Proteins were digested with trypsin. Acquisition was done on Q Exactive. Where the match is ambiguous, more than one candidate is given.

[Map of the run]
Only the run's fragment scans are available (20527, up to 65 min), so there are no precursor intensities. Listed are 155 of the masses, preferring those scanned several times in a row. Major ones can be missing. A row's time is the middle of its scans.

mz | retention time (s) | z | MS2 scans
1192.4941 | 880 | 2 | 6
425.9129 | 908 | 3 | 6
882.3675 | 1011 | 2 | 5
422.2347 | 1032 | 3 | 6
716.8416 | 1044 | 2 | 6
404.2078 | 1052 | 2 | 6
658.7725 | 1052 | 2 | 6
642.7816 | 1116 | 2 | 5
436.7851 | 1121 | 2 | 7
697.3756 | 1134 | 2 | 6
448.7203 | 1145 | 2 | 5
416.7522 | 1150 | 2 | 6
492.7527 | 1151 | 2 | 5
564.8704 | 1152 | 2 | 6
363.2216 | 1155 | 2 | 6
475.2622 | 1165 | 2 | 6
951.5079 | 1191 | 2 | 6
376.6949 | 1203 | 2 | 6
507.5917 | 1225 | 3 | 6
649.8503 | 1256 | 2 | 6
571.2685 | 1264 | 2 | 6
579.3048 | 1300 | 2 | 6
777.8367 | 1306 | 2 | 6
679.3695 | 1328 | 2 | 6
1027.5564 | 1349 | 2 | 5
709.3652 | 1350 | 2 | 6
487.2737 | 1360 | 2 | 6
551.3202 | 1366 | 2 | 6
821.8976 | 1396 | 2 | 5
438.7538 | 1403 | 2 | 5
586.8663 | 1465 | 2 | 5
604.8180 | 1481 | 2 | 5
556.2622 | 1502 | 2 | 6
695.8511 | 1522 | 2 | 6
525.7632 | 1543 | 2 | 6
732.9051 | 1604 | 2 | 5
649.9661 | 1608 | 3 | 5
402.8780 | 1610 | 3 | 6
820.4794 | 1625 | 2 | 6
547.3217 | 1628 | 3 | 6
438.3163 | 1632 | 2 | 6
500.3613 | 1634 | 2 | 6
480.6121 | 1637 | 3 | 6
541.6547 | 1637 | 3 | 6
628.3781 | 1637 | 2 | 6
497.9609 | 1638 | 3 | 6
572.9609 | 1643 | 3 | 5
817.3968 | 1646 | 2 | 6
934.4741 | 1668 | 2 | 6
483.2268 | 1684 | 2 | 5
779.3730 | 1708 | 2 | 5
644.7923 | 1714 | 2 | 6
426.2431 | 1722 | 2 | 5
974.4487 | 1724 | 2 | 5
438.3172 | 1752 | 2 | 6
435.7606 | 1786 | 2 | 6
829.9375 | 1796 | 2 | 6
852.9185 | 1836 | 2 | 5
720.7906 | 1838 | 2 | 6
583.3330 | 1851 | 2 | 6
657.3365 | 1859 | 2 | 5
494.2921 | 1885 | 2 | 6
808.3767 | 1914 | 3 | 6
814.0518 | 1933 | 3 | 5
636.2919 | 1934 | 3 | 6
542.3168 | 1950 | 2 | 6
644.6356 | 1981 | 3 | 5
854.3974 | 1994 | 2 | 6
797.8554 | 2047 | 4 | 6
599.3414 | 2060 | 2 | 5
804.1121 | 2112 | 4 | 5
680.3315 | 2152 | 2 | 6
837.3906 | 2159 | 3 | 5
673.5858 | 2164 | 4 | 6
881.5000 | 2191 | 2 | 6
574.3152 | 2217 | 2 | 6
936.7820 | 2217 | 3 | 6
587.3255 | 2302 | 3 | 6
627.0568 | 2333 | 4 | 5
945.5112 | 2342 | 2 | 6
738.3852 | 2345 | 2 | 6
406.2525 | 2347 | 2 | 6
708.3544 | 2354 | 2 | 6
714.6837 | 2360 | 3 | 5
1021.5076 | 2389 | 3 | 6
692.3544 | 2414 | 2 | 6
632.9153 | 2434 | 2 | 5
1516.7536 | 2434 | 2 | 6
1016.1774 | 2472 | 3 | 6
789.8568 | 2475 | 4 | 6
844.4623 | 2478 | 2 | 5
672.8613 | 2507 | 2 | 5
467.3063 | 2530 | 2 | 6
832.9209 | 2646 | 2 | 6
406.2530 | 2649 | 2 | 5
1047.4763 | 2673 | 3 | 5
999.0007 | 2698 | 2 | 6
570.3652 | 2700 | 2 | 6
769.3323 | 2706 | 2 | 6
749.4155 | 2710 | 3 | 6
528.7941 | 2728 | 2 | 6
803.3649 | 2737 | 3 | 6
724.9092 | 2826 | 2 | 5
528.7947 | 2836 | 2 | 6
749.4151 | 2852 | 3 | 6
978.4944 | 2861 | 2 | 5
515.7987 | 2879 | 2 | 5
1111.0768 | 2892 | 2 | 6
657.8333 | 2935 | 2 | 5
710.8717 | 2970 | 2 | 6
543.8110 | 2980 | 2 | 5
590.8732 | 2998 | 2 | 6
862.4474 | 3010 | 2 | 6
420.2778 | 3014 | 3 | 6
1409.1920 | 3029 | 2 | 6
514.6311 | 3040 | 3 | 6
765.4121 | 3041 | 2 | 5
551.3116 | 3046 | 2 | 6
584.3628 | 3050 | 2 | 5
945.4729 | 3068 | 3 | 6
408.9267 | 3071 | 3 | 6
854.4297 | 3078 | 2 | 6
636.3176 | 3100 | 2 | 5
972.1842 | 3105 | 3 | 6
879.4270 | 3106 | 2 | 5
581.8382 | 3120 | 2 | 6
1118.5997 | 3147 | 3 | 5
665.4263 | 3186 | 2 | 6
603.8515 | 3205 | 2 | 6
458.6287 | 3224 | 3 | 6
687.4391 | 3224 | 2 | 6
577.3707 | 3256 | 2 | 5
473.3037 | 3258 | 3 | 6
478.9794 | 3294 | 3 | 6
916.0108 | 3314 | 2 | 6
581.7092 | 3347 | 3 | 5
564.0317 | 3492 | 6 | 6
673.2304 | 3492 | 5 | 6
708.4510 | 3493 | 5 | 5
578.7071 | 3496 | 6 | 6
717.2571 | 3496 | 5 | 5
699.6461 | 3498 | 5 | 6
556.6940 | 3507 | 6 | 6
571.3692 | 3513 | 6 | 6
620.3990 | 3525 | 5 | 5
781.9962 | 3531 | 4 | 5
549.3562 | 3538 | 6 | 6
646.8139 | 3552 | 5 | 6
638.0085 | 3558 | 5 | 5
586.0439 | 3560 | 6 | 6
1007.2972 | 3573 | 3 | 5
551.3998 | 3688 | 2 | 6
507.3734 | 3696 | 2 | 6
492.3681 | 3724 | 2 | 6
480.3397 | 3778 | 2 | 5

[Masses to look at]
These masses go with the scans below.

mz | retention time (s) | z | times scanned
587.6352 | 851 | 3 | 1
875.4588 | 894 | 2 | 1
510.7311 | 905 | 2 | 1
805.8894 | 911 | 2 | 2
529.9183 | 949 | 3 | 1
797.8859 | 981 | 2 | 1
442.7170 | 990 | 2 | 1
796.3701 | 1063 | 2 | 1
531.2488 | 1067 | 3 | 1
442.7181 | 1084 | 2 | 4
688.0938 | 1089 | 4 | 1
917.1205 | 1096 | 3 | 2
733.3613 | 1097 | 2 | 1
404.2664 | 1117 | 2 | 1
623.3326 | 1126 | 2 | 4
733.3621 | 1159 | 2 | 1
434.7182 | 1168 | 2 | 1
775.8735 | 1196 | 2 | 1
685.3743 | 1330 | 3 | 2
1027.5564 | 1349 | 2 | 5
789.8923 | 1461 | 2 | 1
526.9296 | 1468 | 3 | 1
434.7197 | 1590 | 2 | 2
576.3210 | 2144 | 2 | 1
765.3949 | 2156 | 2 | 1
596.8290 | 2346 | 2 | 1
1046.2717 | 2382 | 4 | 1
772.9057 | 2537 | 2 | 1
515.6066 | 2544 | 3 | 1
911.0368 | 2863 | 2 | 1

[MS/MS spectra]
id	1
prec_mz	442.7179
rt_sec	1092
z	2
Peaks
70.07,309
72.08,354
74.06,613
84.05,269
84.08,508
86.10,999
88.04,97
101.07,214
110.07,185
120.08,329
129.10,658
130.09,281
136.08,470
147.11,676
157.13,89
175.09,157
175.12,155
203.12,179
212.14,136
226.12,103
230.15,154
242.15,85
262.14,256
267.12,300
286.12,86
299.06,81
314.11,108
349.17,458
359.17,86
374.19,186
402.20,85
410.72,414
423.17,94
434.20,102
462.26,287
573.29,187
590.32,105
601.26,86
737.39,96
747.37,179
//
Best hit: M[Oxidation]FQISDK
Assignment confidence: 0.99
Identified fragments:
ion	m/z
imm(Q-NH3)	84.05
imm(K-NH3)	84.08
imm(L/I)	86.10
imm(D)	88.04
imm(Q)	101.07
imm(F)	120.08
y1-H2O	129.10
y1-NH3	130.09
y1	147.11
QI internal	242.15
y2	262.14
a2	267.12
y3	349.17
b3-CH4SO	359.17
parent-CH4SO^2	410.72
b3	423.17
parent-NH3^2	434.20
y4	462.26
y5-NH3	573.29
y5	590.32
y6	737.39

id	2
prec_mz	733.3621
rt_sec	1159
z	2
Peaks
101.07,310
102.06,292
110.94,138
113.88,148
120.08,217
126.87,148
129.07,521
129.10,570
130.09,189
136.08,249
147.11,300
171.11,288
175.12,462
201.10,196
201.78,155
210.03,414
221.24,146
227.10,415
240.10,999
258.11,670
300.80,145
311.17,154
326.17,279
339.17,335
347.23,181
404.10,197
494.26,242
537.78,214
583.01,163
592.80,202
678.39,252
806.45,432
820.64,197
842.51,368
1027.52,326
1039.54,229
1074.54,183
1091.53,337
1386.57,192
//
Best hit: EQVDGMGAALM[Oxidation]SIK
Assignment confidence: 0.90
Identified fragments:
ion	m/z
imm(Q)	101.07
a1	102.06
y1-H2O	129.10
y1-NH3	130.09
y1	147.11
b2-H2O	240.10
b2	258.11
b3-H2O	339.17
y3	347.23
y4	494.26
y6	678.39
y8	806.45
y11-H2O	1091.53

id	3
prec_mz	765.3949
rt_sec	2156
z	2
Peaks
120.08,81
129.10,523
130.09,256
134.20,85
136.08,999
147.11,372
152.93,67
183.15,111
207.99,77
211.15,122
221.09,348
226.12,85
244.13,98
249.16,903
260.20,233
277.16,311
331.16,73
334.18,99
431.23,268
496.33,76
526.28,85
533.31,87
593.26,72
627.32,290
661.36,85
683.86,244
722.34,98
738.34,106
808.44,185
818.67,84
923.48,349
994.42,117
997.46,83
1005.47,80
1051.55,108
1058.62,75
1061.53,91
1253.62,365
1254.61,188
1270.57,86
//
Best hit: YLSDKDFQC[Carbamidomethyl]LIK
Assignment confidence: 0.99
Identified fragments:
ion	m/z
imm(F)	120.08
y1-H2O	129.10
y1-NH3	130.09
imm(Y)	136.08
y1	147.11
DK internal	244.13
a2	249.16
y2	260.20
b2	277.16
SDK internal	331.16
y8^2	526.28
y4	533.31
y10^2	627.32
y5	661.36
y11^2	683.86
b6	722.34
y6	808.44
y7	923.48
b8	997.46
y8	1051.55
y10	1253.62
b10	1270.57

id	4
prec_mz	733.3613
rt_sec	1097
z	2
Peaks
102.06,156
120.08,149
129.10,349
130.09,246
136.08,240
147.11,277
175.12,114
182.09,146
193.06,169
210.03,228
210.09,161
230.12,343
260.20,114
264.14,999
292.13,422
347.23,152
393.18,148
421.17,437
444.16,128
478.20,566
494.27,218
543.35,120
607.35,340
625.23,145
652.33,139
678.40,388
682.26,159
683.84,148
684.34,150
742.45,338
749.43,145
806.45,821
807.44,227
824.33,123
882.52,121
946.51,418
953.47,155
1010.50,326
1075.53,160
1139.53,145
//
Same precursor as scan 2. The peaks in common include scan 2's y1, y3, y4, y6 and y8.
Best hit: EQVDGMGAALM[Oxidation]SIK
Assignment confidence: 0.98
Identified fragments:
ion	m/z
a1	102.06
y1-H2O	129.10
y1-NH3	130.09
y1	147.11
a2	230.12
y2	260.20
y3	347.23
y4	494.27
y5-CH4SO	543.35
y5	607.35
y6	678.40
y8-CH4SO	742.45
y7	749.43
y8	806.45

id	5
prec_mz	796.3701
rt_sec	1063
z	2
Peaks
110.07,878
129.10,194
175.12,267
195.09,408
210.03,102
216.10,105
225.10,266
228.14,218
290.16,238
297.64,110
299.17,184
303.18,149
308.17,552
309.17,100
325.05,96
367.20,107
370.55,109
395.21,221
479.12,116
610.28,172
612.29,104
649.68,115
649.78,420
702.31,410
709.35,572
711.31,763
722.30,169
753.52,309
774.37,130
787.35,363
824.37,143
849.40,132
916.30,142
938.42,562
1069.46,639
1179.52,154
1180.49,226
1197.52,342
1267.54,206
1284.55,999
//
Best hit: IGHSQMNDVC[Carbamidomethyl]FQR
Assignment confidence: 0.99
Identified fragments:
ion	m/z
imm(H)	110.07
y1	175.12
GH internal	195.09
SQ internal	216.10
HS internal	225.10
b3-H2O	290.16
y2	303.18
b3	308.17
b4	395.21
y4	610.28
y11-H2O^2	702.31
y5	709.35
y11^2	711.31
parent-H2O^2	787.35
y6	824.37
y7	938.42
y8	1069.46
y9-H2O	1179.52
y9-NH3	1180.49
y9	1197.52
y10-NH3	1267.54
y10	1284.55

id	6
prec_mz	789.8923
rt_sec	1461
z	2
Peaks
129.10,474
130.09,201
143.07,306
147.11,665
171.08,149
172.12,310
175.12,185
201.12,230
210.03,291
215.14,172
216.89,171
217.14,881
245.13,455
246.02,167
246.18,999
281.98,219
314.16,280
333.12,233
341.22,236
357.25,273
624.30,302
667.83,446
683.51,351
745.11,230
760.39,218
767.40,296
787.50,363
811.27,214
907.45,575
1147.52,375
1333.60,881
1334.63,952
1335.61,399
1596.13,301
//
Best hit: MLSMNIEGRDADVK
Assignment confidence: 0.90
Identified fragments:
ion	m/z
y1-H2O	129.10
y1-NH3	130.09
y1	147.11
LS internal	201.12
a2	217.14
b2	245.13
y2	246.18
b3-H2O	314.16
SMN internal	333.12
y11^2	624.30
y12^2	667.83
y7	760.39
b10	1147.52
b12	1333.60
y12	1334.63

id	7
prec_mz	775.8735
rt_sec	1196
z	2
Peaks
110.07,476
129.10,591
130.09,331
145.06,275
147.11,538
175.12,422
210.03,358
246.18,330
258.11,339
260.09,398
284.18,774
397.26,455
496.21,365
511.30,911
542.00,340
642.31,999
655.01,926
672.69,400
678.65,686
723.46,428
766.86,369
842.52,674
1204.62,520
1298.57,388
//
Best hit: SGDSGGGM[Oxidation]YVINLHK
Assignment confidence: 0.99
Identified fragments:
ion	m/z
imm(H)	110.07
y1-H2O	129.10
y1-NH3	130.09
b2	145.06
y1	147.11
b3	260.09
y2	284.18
y3	397.26
y4	511.30
y6	723.46
y11	1204.62

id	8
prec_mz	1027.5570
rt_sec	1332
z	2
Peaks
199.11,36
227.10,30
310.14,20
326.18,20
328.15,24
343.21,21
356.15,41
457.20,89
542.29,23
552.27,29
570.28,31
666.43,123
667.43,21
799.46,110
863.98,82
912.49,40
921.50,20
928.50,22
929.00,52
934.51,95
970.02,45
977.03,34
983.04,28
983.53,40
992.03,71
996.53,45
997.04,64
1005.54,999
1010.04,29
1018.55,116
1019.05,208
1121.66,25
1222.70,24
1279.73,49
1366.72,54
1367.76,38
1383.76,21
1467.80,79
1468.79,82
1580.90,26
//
Best hit: TPEEITSGTSGATRPIIRPA
Assignment confidence: 0.99
Identified fragments:
ion	m/z
b2	199.11
PE internal	227.10
b3-H2O	310.14
y3-NH3	326.18
b3	328.15
y3	343.21
PEE internal	356.15
b4	457.20
a5	542.29
b5-H2O	552.27
b5	570.28
y6	666.43
y16^2	799.46
y17^2	863.98
y18^2	928.50
b18^2	934.51
y19^2	977.03
parent-H2O^2	1018.55
parent-NH3^2	1019.05
y11-NH3	1121.66
y12-NH3	1222.70
y13-NH3	1279.73
y15-NH3	1467.80
y15-NH3 iso1	1468.79
y16-NH3	1580.90

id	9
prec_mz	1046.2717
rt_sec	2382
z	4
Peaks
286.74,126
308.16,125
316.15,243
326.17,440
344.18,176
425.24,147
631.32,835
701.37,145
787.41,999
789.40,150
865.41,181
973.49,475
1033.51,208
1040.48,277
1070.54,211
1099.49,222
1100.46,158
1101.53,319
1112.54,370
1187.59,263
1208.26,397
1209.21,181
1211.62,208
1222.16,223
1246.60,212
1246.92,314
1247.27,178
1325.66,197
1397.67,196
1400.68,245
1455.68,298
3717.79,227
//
Best hit: ELTVDPTAAGDVRPIM[Oxidation]HHPPNQIDDLETQWGVGSSPQR selected as M+2
Assignment confidence: 0.55
Identified fragments:
ion	m/z
TVD internal	316.15
b3-H2O	326.17
b3	344.18
b4-H2O	425.24
y6	631.32
y8	787.41
y9	973.49
y10	1101.53
y20^2	1112.54
y33^3	1208.26
y34^3	1246.60
b13	1325.66

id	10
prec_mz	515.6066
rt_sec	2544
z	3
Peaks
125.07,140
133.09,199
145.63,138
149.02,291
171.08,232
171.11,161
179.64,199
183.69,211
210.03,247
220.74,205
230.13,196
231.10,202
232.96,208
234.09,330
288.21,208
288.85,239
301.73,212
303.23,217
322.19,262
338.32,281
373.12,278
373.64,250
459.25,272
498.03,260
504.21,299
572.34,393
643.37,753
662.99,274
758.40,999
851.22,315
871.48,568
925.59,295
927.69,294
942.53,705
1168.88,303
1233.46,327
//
Best hit: C[Carbamidomethyl]TEIVAIDALHFR
Assignment confidence: 0.99
Identified fragments:
ion	m/z
VA internal	171.11
y3^2	230.13
TE internal	231.10
a2	234.09
y2	322.19
b3-H2O	373.12
y3	459.25
b4	504.21
y4	572.34
y5	643.37
y6	758.40
y7	871.48
y8	942.53

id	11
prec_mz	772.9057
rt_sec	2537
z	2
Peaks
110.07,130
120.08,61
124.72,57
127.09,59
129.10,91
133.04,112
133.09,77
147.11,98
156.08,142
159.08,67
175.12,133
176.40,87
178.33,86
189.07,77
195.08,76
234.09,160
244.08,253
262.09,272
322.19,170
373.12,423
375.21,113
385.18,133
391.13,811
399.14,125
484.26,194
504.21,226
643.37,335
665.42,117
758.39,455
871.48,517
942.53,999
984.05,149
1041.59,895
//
Same neutral mass as scan 10, in a different charge state and at about the same time. Shared peaks include scan 10's b4, y2, y5, y6, y7 and y8.
Best hit: C[Carbamidomethyl]TEIVAIDALHFR
Assignment confidence: 0.99
Identified fragments:
ion	m/z
imm(H)	110.07
imm(F)	120.08
a1	133.04
y1	175.12
a2	234.09
b2-H2O	244.08
b2	262.09
y2	322.19
b3-H2O	373.12
b3	391.13
b4	504.21
y5	643.37
y6	758.39
y7	871.48
y8	942.53
y9	1041.59

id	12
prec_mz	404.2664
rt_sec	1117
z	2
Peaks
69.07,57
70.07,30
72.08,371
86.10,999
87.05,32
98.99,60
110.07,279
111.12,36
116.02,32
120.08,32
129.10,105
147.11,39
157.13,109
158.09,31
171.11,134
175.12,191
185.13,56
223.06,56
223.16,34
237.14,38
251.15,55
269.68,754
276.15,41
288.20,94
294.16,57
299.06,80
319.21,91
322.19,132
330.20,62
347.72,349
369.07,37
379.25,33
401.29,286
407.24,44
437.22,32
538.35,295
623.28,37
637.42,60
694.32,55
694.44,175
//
Best hit: IGVHLIR
Assignment confidence: 0.99
Identified fragments:
ion	m/z
imm(V)	72.08
imm(L/I)	86.10
imm(H)	110.07
y1-NH3	158.09
b2	171.11
y1	175.12
HL-CO internal	223.16
VH internal	237.14
HL internal	251.15
y4^2	269.68
y2	288.20
GVH internal	294.16
y5^2	319.21
y6^2	347.72
a4	379.25
y3	401.29
b4	407.24
y4	538.35
y5	637.42
y6	694.44

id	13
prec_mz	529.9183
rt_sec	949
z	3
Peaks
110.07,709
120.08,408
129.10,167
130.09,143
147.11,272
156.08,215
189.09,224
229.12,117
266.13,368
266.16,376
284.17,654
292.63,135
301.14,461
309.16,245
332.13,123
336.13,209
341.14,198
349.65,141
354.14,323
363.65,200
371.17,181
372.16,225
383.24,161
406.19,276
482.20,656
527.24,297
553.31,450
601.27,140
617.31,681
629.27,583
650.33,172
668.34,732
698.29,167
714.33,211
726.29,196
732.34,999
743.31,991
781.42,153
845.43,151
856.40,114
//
Best hit: SEHQFNIDSM[Oxidation]VHK
Assignment confidence: 0.99
Identified fragments:
ion	m/z
imm(H)	110.07
imm(F)	120.08
y1-H2O	129.10
y1-NH3	130.09
y1	147.11
a2	189.09
ID internal	229.12
HQ internal	266.13
y2-H2O	266.16
y2	284.17
y5^2	309.16
b3-H2O	336.13
b3	354.14
b6-NH3^2	363.65
b6^2	372.16
y3	383.24
b4	482.20
HQFN internal	527.24
y5-CH4SO	553.31
a5	601.27
y5	617.31
b5	629.27
y6-CH4SO	668.34
y6-H2O	714.33
b6-NH3	726.29
y6	732.34
b6	743.31
y7-CH4SO	781.42
y7	845.43
b7	856.40

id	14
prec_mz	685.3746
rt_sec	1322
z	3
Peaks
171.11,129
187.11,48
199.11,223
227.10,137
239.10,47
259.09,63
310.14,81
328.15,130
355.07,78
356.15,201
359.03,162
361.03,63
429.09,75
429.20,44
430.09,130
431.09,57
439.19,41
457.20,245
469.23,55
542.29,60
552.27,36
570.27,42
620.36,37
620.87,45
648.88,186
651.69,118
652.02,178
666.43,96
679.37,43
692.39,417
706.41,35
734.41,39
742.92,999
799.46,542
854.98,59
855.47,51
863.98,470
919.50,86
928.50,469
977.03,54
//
The same neutral mass as scan 8, in a different charge state and at about the same time. The peaks in common include that scan's b2, b3, b4, y6, y16^2, y17^2, y18^2 and y19^2.
Best hit: TPEEITSGTSGATRPIIRPA
Assignment confidence: 0.99
Identified fragments:
ion	m/z
a2	171.11
y2	187.11
b2	199.11
PE internal	227.10
EE internal	259.09
b3-H2O	310.14
b3	328.15
PEE internal	356.15
a4	429.20
b4-H2O	439.19
b4	457.20
PEEI internal	469.23
b5-H2O	552.27
y12^2	620.36
y12^2 iso1	620.87
y13^2	648.88
y19^3	651.69
y19^3 iso1	652.02
y6	666.43
parent-H2O^3	679.37
y14^2	692.39
y15^2	742.92
y16^2	799.46
y17-H2O^2	854.98
y17-NH3^2	855.47
y17^2	863.98
y18-H2O^2	919.50
y18^2	928.50
y19^2	977.03

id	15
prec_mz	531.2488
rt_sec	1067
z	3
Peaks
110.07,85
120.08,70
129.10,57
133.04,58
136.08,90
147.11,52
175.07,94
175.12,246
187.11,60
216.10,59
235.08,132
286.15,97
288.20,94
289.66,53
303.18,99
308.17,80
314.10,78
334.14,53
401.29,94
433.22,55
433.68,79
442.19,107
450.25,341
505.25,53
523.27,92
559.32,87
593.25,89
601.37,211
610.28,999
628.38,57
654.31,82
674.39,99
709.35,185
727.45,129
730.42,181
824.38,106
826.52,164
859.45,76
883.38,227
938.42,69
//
Same neutral mass as scan 5, at another charge and at about the same time. Recurring here: that scan's b3, y1, y2, y4, y5, y6 and y7.
Best hit: IGHSQMNDVC[Carbamidomethyl]FQR
Assignment confidence: 0.99
Identified fragments:
ion	m/z
imm(H)	110.07
imm(F)	120.08
imm(C(cam))	133.04
y1	175.12
SQ internal	216.10
y2-NH3	286.15
y2	303.18
b3	308.17
y3-NH3	433.22
b8-NH3^2	433.68
b8^2	442.19
y3	450.25
b5-H2O	505.25
b5	523.27
y4-NH3	593.25
y4	610.28
b6	654.31
y5	709.35
y6	824.38
b8	883.38
y7	938.42

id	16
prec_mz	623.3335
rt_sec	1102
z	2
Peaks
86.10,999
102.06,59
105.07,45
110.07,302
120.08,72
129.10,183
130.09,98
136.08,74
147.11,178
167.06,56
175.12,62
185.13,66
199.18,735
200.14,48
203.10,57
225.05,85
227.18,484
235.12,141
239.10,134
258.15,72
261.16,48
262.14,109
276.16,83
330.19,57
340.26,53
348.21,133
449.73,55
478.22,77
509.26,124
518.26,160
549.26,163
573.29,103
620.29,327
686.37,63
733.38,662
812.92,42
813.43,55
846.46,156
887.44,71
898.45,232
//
Best hit: LPHPDLPAEEK
Assignment confidence: 0.99
Identified fragments:
ion	m/z
imm(L/I)	86.10
imm(E)	102.06
imm(H)	110.07
y1-H2O	129.10
y1-NH3	130.09
y1	147.11
y2-H2O	258.15
y2	276.16
b3-H2O	330.19
b3	348.21
y8^2	449.73
y9-H2O^2	509.26
y9^2	518.26
y5	573.29
y6	686.37
y8	898.45

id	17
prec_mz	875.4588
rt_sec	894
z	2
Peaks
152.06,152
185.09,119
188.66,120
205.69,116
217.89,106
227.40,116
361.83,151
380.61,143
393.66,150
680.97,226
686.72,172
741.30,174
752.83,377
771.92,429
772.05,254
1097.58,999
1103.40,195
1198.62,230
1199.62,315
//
Best hit: SPAGPAATPAQAQAASTPR
Assignment confidence: 0.60
Identified fragments:
ion	m/z
b2	185.09
y11	1097.58
y12	1198.62

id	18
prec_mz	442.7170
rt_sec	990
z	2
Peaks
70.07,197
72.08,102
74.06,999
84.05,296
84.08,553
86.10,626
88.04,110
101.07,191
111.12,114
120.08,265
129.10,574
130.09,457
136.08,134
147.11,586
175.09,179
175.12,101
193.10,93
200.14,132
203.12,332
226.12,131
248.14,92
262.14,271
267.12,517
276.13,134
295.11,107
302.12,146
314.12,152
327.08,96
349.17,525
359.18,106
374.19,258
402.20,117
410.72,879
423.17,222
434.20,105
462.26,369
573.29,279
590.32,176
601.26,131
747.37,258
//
Same precursor as scan 1, but 2 min earlier. The peaks in common include scan 1's b3, y1, y2, y3, y4 and y5.
Best hit: M[Oxidation]FQISDK
Assignment confidence: 0.99
Identified fragments:
ion	m/z
imm(Q-NH3)	84.05
imm(K-NH3)	84.08
imm(L/I)	86.10
imm(D)	88.04
imm(Q)	101.07
imm(F)	120.08
y1-H2O	129.10
y1-NH3	130.09
y1	147.11
FQ-CO internal	248.14
y2	262.14
a2	267.12
FQ internal	276.13
b2	295.11
y3	349.17
parent-CH4SO^2	410.72
b3	423.17
parent-NH3^2	434.20
y4	462.26
y5-NH3	573.29
y5	590.32

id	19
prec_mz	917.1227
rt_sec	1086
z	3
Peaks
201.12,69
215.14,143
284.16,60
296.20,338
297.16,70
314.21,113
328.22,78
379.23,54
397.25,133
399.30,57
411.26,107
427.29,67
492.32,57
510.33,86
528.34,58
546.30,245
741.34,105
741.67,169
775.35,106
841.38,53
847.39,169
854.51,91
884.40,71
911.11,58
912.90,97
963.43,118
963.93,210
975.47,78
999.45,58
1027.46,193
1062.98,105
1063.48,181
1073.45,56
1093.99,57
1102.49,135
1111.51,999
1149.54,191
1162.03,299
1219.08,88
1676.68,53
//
Best hit: VTLLTPAGATGSGGGTSGDSSKGEDKQDR
Assignment confidence: 0.90
Identified fragments:
ion	m/z
b2	201.12
TL internal	215.14
b3-H2O	296.20
PAGA internal	297.16
b3	314.21
TLL internal	328.22
a4	399.30
b4	427.29
b5-H2O	510.33
b5	528.34
y4	546.30
y15-NH3^2	775.35
y7	847.39
y18^2	884.40
parent-H2O^3	911.11
y19^2	912.90
y20^2	963.43
y20^2 iso1	963.93
y22^2	1027.46
y23^2	1062.98
y23^2 iso1	1063.48
y24-H2O^2	1102.49
y24^2	1111.51
y10	1149.54
y25^2	1162.03

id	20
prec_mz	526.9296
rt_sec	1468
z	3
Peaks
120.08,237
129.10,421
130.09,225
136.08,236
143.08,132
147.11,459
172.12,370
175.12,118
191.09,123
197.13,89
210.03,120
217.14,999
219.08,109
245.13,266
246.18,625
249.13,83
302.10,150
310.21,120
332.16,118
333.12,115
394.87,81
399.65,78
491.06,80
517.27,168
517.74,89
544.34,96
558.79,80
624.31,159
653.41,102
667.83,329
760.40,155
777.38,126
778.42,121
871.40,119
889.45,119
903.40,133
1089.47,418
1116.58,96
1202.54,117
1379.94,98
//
The same neutral mass as scan 6, in a different charge state and at about the same time. Shared peaks include that scan's b2, y1, y2, y7, y11^2 and y12^2.
Best hit: MLSMNIEGRDADVK
Assignment confidence: 0.99
Identified fragments:
ion	m/z
y1-H2O	129.10
y1-NH3	130.09
y1	147.11
SM-CO internal	191.09
a2	217.14
SM internal	219.08
b2	245.13
y2	246.18
DAD internal	302.10
b3	332.16
SMN internal	333.12
y10^2	558.79
y11^2	624.31
y12^2	667.83
y7	760.40
y8	889.45
y10	1116.58

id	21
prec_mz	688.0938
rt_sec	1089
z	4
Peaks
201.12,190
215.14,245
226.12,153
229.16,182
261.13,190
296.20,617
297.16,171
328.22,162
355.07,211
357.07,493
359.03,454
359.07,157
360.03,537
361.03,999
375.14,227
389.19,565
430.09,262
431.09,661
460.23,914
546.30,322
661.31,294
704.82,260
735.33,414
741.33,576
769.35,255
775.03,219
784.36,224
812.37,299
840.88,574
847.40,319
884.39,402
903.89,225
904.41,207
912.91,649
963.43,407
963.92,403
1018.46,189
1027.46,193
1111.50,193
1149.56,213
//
The same neutral mass as scan 19, at another charge and at about the same time. Shared peaks include scan 19's y4, y7, y10, y18^2, y19^2, y20^2, y22^2 and y24^2.
Best hit: VTLLTPAGATGSGGGTSGDSSKGEDKQDR
Assignment confidence: 0.99
Identified fragments:
ion	m/z
b2	201.12
TL internal	215.14
PAG internal	226.12
b3-H2O	296.20
PAGA internal	297.16
TLL internal	328.22
y4	546.30
y12^2	661.31
y13^2	704.82
y24^3	741.33
y25^3	775.03
y16^2	812.37
y17^2	840.88
y7	847.40
y18^2	884.39
y19-H2O^2	903.89
y19-NH3^2	904.41
y19^2	912.91
y20^2	963.43
y22-H2O^2	1018.46
y22^2	1027.46
y24^2	1111.50
y10	1149.56

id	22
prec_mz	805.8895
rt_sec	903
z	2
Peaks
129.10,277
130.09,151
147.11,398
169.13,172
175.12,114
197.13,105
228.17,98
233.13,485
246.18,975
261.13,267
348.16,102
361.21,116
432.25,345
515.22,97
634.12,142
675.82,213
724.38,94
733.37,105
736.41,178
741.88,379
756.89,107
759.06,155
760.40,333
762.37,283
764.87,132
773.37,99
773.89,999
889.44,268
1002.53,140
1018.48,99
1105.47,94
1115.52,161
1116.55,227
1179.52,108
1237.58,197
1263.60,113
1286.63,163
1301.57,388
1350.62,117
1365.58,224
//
Against scan 6, this peptide measures about 31.99 Da heavier. The peaks in common include that scan's y1, y2 and y7. Moved by the same mass: that scan's b10 to 1179.52, b12 to 1365.58.
Best hit: M[Oxidation]LSM[Oxidation]NIEGRDADVK
Assignment confidence: 0.99
Identified fragments:
ion	m/z
y1-H2O	129.10
y1-NH3	130.09
y1	147.11
b2-CH4SO	197.13
y2-H2O	228.17
a2	233.13
y2	246.18
b2	261.13
b3	348.16
y3	361.21
y4	432.25
y12^2	675.82
y7	760.40
parent-CH4SO^2	773.89
y8	889.44
y9	1002.53
b10-CH4SO	1115.52
y10	1116.55
b10	1179.52
y11	1263.60
y12-CH4SO	1286.63
y12	1350.62
b12	1365.58

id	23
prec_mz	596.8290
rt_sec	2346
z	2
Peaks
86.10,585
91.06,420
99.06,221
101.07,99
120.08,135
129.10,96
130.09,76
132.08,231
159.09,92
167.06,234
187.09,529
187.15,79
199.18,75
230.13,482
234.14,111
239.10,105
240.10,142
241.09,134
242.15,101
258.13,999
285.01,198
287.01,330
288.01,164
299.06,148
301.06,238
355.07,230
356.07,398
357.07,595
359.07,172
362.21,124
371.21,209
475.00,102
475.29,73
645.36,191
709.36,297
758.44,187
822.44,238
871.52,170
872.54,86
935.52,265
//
Best hit: AWLLSM[Oxidation]IQSK
Assignment confidence: 0.99
Identified fragments:
ion	m/z
imm(L/I)	86.10
imm(Q)	101.07
y1-H2O	129.10
y1-NH3	130.09
imm(W)	159.09
a2	230.13
y2	234.14
b2	258.13
y3	362.21
b3	371.21
y4	475.29
y6-CH4SO	645.36
y6	709.36
y7-CH4SO	758.44
y7	822.44
y8-CH4SO	871.52
y8	935.52

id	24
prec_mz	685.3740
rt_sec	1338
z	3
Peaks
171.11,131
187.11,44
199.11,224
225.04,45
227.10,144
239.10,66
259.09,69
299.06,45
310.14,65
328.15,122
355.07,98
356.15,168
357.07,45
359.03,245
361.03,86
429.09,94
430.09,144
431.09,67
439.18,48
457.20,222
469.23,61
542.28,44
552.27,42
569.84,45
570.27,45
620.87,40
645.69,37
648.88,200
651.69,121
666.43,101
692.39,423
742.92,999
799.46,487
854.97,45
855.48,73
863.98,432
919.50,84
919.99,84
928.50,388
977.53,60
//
The same neutral mass as scan 8, in a different charge state and at about the same time. Recurring here: that scan's b2, b3, b4, y6, y16^2, y17^2 and y18^2.
Best hit: TPEEITSGTSGATRPIIRPA
Assignment confidence: 0.90
Identified fragments:
ion	m/z
a2	171.11
y2	187.11
b2	199.11
PE internal	227.10
EE internal	259.09
b3-H2O	310.14
b3	328.15
PEE internal	356.15
b4-H2O	439.18
b4	457.20
PEEI internal	469.23
b5-H2O	552.27
y11^2	569.84
y13^2	648.88
y19^3	651.69
y6	666.43
y14^2	692.39
y15^2	742.92
y16^2	799.46
y17-H2O^2	854.97
y17-H2O^2 iso1	855.48
y17^2	863.98
y18-H2O^2	919.50
y18-NH3^2	919.99
y18^2	928.50

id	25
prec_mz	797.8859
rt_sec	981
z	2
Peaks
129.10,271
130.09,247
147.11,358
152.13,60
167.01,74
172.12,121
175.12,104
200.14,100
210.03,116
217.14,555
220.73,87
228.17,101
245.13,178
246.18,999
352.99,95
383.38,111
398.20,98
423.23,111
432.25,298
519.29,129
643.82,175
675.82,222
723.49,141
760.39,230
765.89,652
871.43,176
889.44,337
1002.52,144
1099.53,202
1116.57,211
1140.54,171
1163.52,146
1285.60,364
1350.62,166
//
Against scan 22, the neutral mass is about 16.01 Da lighter. Shared peaks include that scan's y2, y4, y7, y8, y9, y10, y12 and y12^2. Shifted by that mass: scan 22's b10 to 1163.52.
Best hit: MLSM[Oxidation]NIEGRDADVK
Assignment confidence: 0.99
Identified fragments:
ion	m/z
y1-H2O	129.10
y1-NH3	130.09
y1	147.11
a2	217.14
y2-H2O	228.17
b2	245.13
y2	246.18
y4	432.25
y12-CH4SO^2	643.82
y12^2	675.82
y7	760.39
parent-CH4SO^2	765.89
y8-H2O	871.43
y8	889.44
y9	1002.52
y10-NH3	1099.53
y10	1116.57
b10	1163.52
y12	1350.62

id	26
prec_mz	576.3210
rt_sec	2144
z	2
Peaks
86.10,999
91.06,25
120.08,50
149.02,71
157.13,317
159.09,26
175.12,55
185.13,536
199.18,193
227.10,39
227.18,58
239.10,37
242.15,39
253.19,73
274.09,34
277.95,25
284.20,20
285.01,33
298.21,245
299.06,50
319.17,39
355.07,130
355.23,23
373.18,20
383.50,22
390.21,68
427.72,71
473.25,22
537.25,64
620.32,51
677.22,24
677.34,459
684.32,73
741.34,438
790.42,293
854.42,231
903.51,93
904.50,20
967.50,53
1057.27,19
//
Best hit: ALILGFM[Oxidation]AGSR
Assignment confidence: 0.99
Identified fragments:
ion	m/z
imm(L/I)	86.10
imm(F)	120.08
a2	157.13
y1	175.12
b2	185.13
LI-CO internal	199.18
LI internal	227.18
ILG internal	284.20
b3	298.21
y3	319.17
y4-NH3	373.18
y4	390.21
y8^2	427.72
y5-CH4SO	473.25
y5	537.25
y6-CH4SO	620.32
y7-CH4SO	677.34
y6	684.32
y7	741.34
y8-CH4SO	790.42
y8	854.42
y9-CH4SO	903.51
y9	967.50

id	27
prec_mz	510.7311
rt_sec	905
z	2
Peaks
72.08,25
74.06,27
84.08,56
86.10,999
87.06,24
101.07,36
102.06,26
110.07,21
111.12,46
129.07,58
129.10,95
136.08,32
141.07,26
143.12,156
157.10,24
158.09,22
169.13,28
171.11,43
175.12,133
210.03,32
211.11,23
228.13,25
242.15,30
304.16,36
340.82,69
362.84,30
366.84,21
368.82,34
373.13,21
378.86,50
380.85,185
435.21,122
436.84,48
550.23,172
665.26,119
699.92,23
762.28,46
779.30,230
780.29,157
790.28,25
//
Best hit: AGLNDDMER
Assignment confidence: 0.99
Identified fragments:
ion	m/z
imm(L/I)	86.10
imm(N)	87.06
a2	101.07
imm(E)	102.06
b2	129.07
GL-CO internal	143.12
y1-NH3	158.09
GL internal	171.11
y1	175.12
LN internal	228.13
b3	242.15
y2	304.16
y3	435.21
y4	550.23
y5	665.26
y6-NH3	762.28
y6	779.30

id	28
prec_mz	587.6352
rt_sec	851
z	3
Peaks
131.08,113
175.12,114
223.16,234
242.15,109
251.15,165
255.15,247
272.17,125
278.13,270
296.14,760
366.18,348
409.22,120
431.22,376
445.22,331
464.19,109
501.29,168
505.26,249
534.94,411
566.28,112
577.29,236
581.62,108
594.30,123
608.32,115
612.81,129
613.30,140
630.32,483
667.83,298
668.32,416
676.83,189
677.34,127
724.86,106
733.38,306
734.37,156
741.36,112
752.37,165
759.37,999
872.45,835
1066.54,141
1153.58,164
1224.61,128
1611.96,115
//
Best hit: SAHIQASGHLEEQTPR
Assignment confidence: 0.99
Identified fragments:
ion	m/z
a2	131.08
y1	175.12
HI-CO internal	223.16
IQ internal	242.15
HI internal	251.15
y2-NH3	255.15
y2	272.17
b3-H2O	278.13
b3	296.14
b4	409.22
b9^2	445.22
y4	501.29
y8^2	505.26
y14^3	534.94
b11^2	566.28
y10^2	577.29
parent-H2O^3	581.62
b6	608.32
y11^2	612.81
y5-NH3	613.30
y5	630.32
y12-H2O^2	667.83
y12-NH3^2	668.32
y12^2	676.83
b7-H2O	677.34
y13-NH3^2	724.86
y13^2	733.38
b8-H2O	734.37
y6-H2O	741.36
b8	752.37
y6	759.37
y7	872.45
y9	1066.54
y10	1153.58
y11	1224.61

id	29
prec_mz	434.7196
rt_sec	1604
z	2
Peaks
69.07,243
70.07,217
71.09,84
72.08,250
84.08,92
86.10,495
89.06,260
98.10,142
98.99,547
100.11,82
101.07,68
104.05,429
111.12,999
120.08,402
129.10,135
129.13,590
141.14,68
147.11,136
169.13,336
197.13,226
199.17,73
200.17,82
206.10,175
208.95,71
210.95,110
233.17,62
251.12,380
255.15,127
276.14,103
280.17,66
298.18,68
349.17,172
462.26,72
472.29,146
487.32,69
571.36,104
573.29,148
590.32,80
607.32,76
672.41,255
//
Relative to scan 18, this peptide measures about 15.99 Da lighter. The peaks in common include that scan's y1, y3, y4 and y5.
Best hit: MFQISDK
Assignment confidence: 0.98
Identified fragments:
ion	m/z
imm(K-NH3)	84.08
imm(L/I)	86.10
imm(Q)	101.07
imm(M)	104.05
imm(F)	120.08
y1-H2O	129.10
y1	147.11
a2	251.12
y3	349.17
y4	462.26
y5-NH3	573.29
y5	590.32

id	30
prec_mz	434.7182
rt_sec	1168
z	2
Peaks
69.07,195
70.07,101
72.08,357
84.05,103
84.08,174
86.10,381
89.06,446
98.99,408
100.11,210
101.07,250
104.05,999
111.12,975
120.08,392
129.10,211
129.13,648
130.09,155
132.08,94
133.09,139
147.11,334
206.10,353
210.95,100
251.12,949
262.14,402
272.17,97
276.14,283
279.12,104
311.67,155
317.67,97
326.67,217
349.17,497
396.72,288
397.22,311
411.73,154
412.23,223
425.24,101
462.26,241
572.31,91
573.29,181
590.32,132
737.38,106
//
The same precursor as scan 29, but 7 min earlier. Recurring here: scan 29's y1, y3, y4 and y5.
Best hit: MFQISDK
Assignment confidence: 0.99
Identified fragments:
ion	m/z
imm(Q-NH3)	84.05
imm(K-NH3)	84.08
imm(L/I)	86.10
imm(Q)	101.07
imm(M)	104.05
imm(F)	120.08
y1-H2O	129.10
y1-NH3	130.09
y1	147.11
a2	251.12
y2	262.14
FQ internal	276.14
b2	279.12
y3	349.17
y4	462.26
y5-H2O	572.31
y5-NH3	573.29
y5	590.32
y6	737.38

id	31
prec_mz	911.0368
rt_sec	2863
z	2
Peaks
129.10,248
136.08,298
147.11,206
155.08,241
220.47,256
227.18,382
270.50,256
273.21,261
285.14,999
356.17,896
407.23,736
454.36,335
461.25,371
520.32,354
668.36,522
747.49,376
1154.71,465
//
Best hit: FHALAQPGLPGLVLPYK
Assignment confidence: 0.90
Identified fragments:
ion	m/z
y1-H2O	129.10
imm(Y)	136.08
y1	147.11
PG internal	155.08
b2	285.14
b3	356.17
y3	407.23
y4	520.32
b6	668.36

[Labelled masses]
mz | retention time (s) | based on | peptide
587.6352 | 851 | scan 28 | SAHIQASGHLEEQTPR
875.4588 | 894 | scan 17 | SPAGPAATPAQAQAASTPR (uncertain)
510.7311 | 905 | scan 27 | AGLNDDMER
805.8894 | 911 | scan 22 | M[Oxidation]LSM[Oxidation]NIEGRDADVK
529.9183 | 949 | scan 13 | SEHQFNIDSM[Oxidation]VHK
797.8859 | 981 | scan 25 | MLSM[Oxidation]NIEGRDADVK
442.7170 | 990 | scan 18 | M[Oxidation]FQISDK
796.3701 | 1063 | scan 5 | IGHSQMNDVC[Carbamidomethyl]FQR
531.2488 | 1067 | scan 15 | IGHSQMNDVC[Carbamidomethyl]FQR
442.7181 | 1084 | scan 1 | M[Oxidation]FQISDK
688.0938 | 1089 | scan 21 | VTLLTPAGATGSGGGTSGDSSKGEDKQDR
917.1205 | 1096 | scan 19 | VTLLTPAGATGSGGGTSGDSSKGEDKQDR
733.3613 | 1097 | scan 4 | EQVDGMGAALM[Oxidation]SIK
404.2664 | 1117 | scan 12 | IGVHLIR
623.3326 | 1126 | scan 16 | LPHPDLPAEEK
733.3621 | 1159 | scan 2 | EQVDGMGAALM[Oxidation]SIK
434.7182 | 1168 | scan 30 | MFQISDK
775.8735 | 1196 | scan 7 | SGDSGGGM[Oxidation]YVINLHK
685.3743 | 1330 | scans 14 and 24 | TPEEITSGTSGATRPIIRPA
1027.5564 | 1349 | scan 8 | TPEEITSGTSGATRPIIRPA
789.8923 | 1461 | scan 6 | MLSMNIEGRDADVK
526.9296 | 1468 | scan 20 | MLSMNIEGRDADVK
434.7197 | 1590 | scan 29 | MFQISDK
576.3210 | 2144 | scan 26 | ALILGFM[Oxidation]AGSR
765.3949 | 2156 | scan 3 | YLSDKDFQC[Carbamidomethyl]LIK
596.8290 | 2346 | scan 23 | AWLLSM[Oxidation]IQSK
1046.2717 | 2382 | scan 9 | ELTVDPTAAGDVRPIM[Oxidation]HHPPNQIDDLETQWGVGSSPQR selected as M+2 (uncertain)
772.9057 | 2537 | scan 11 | C[Carbamidomethyl]TEIVAIDALHFR
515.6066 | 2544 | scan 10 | C[Carbamidomethyl]TEIVAIDALHFR
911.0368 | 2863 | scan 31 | FHALAQPGLPGLVLPYK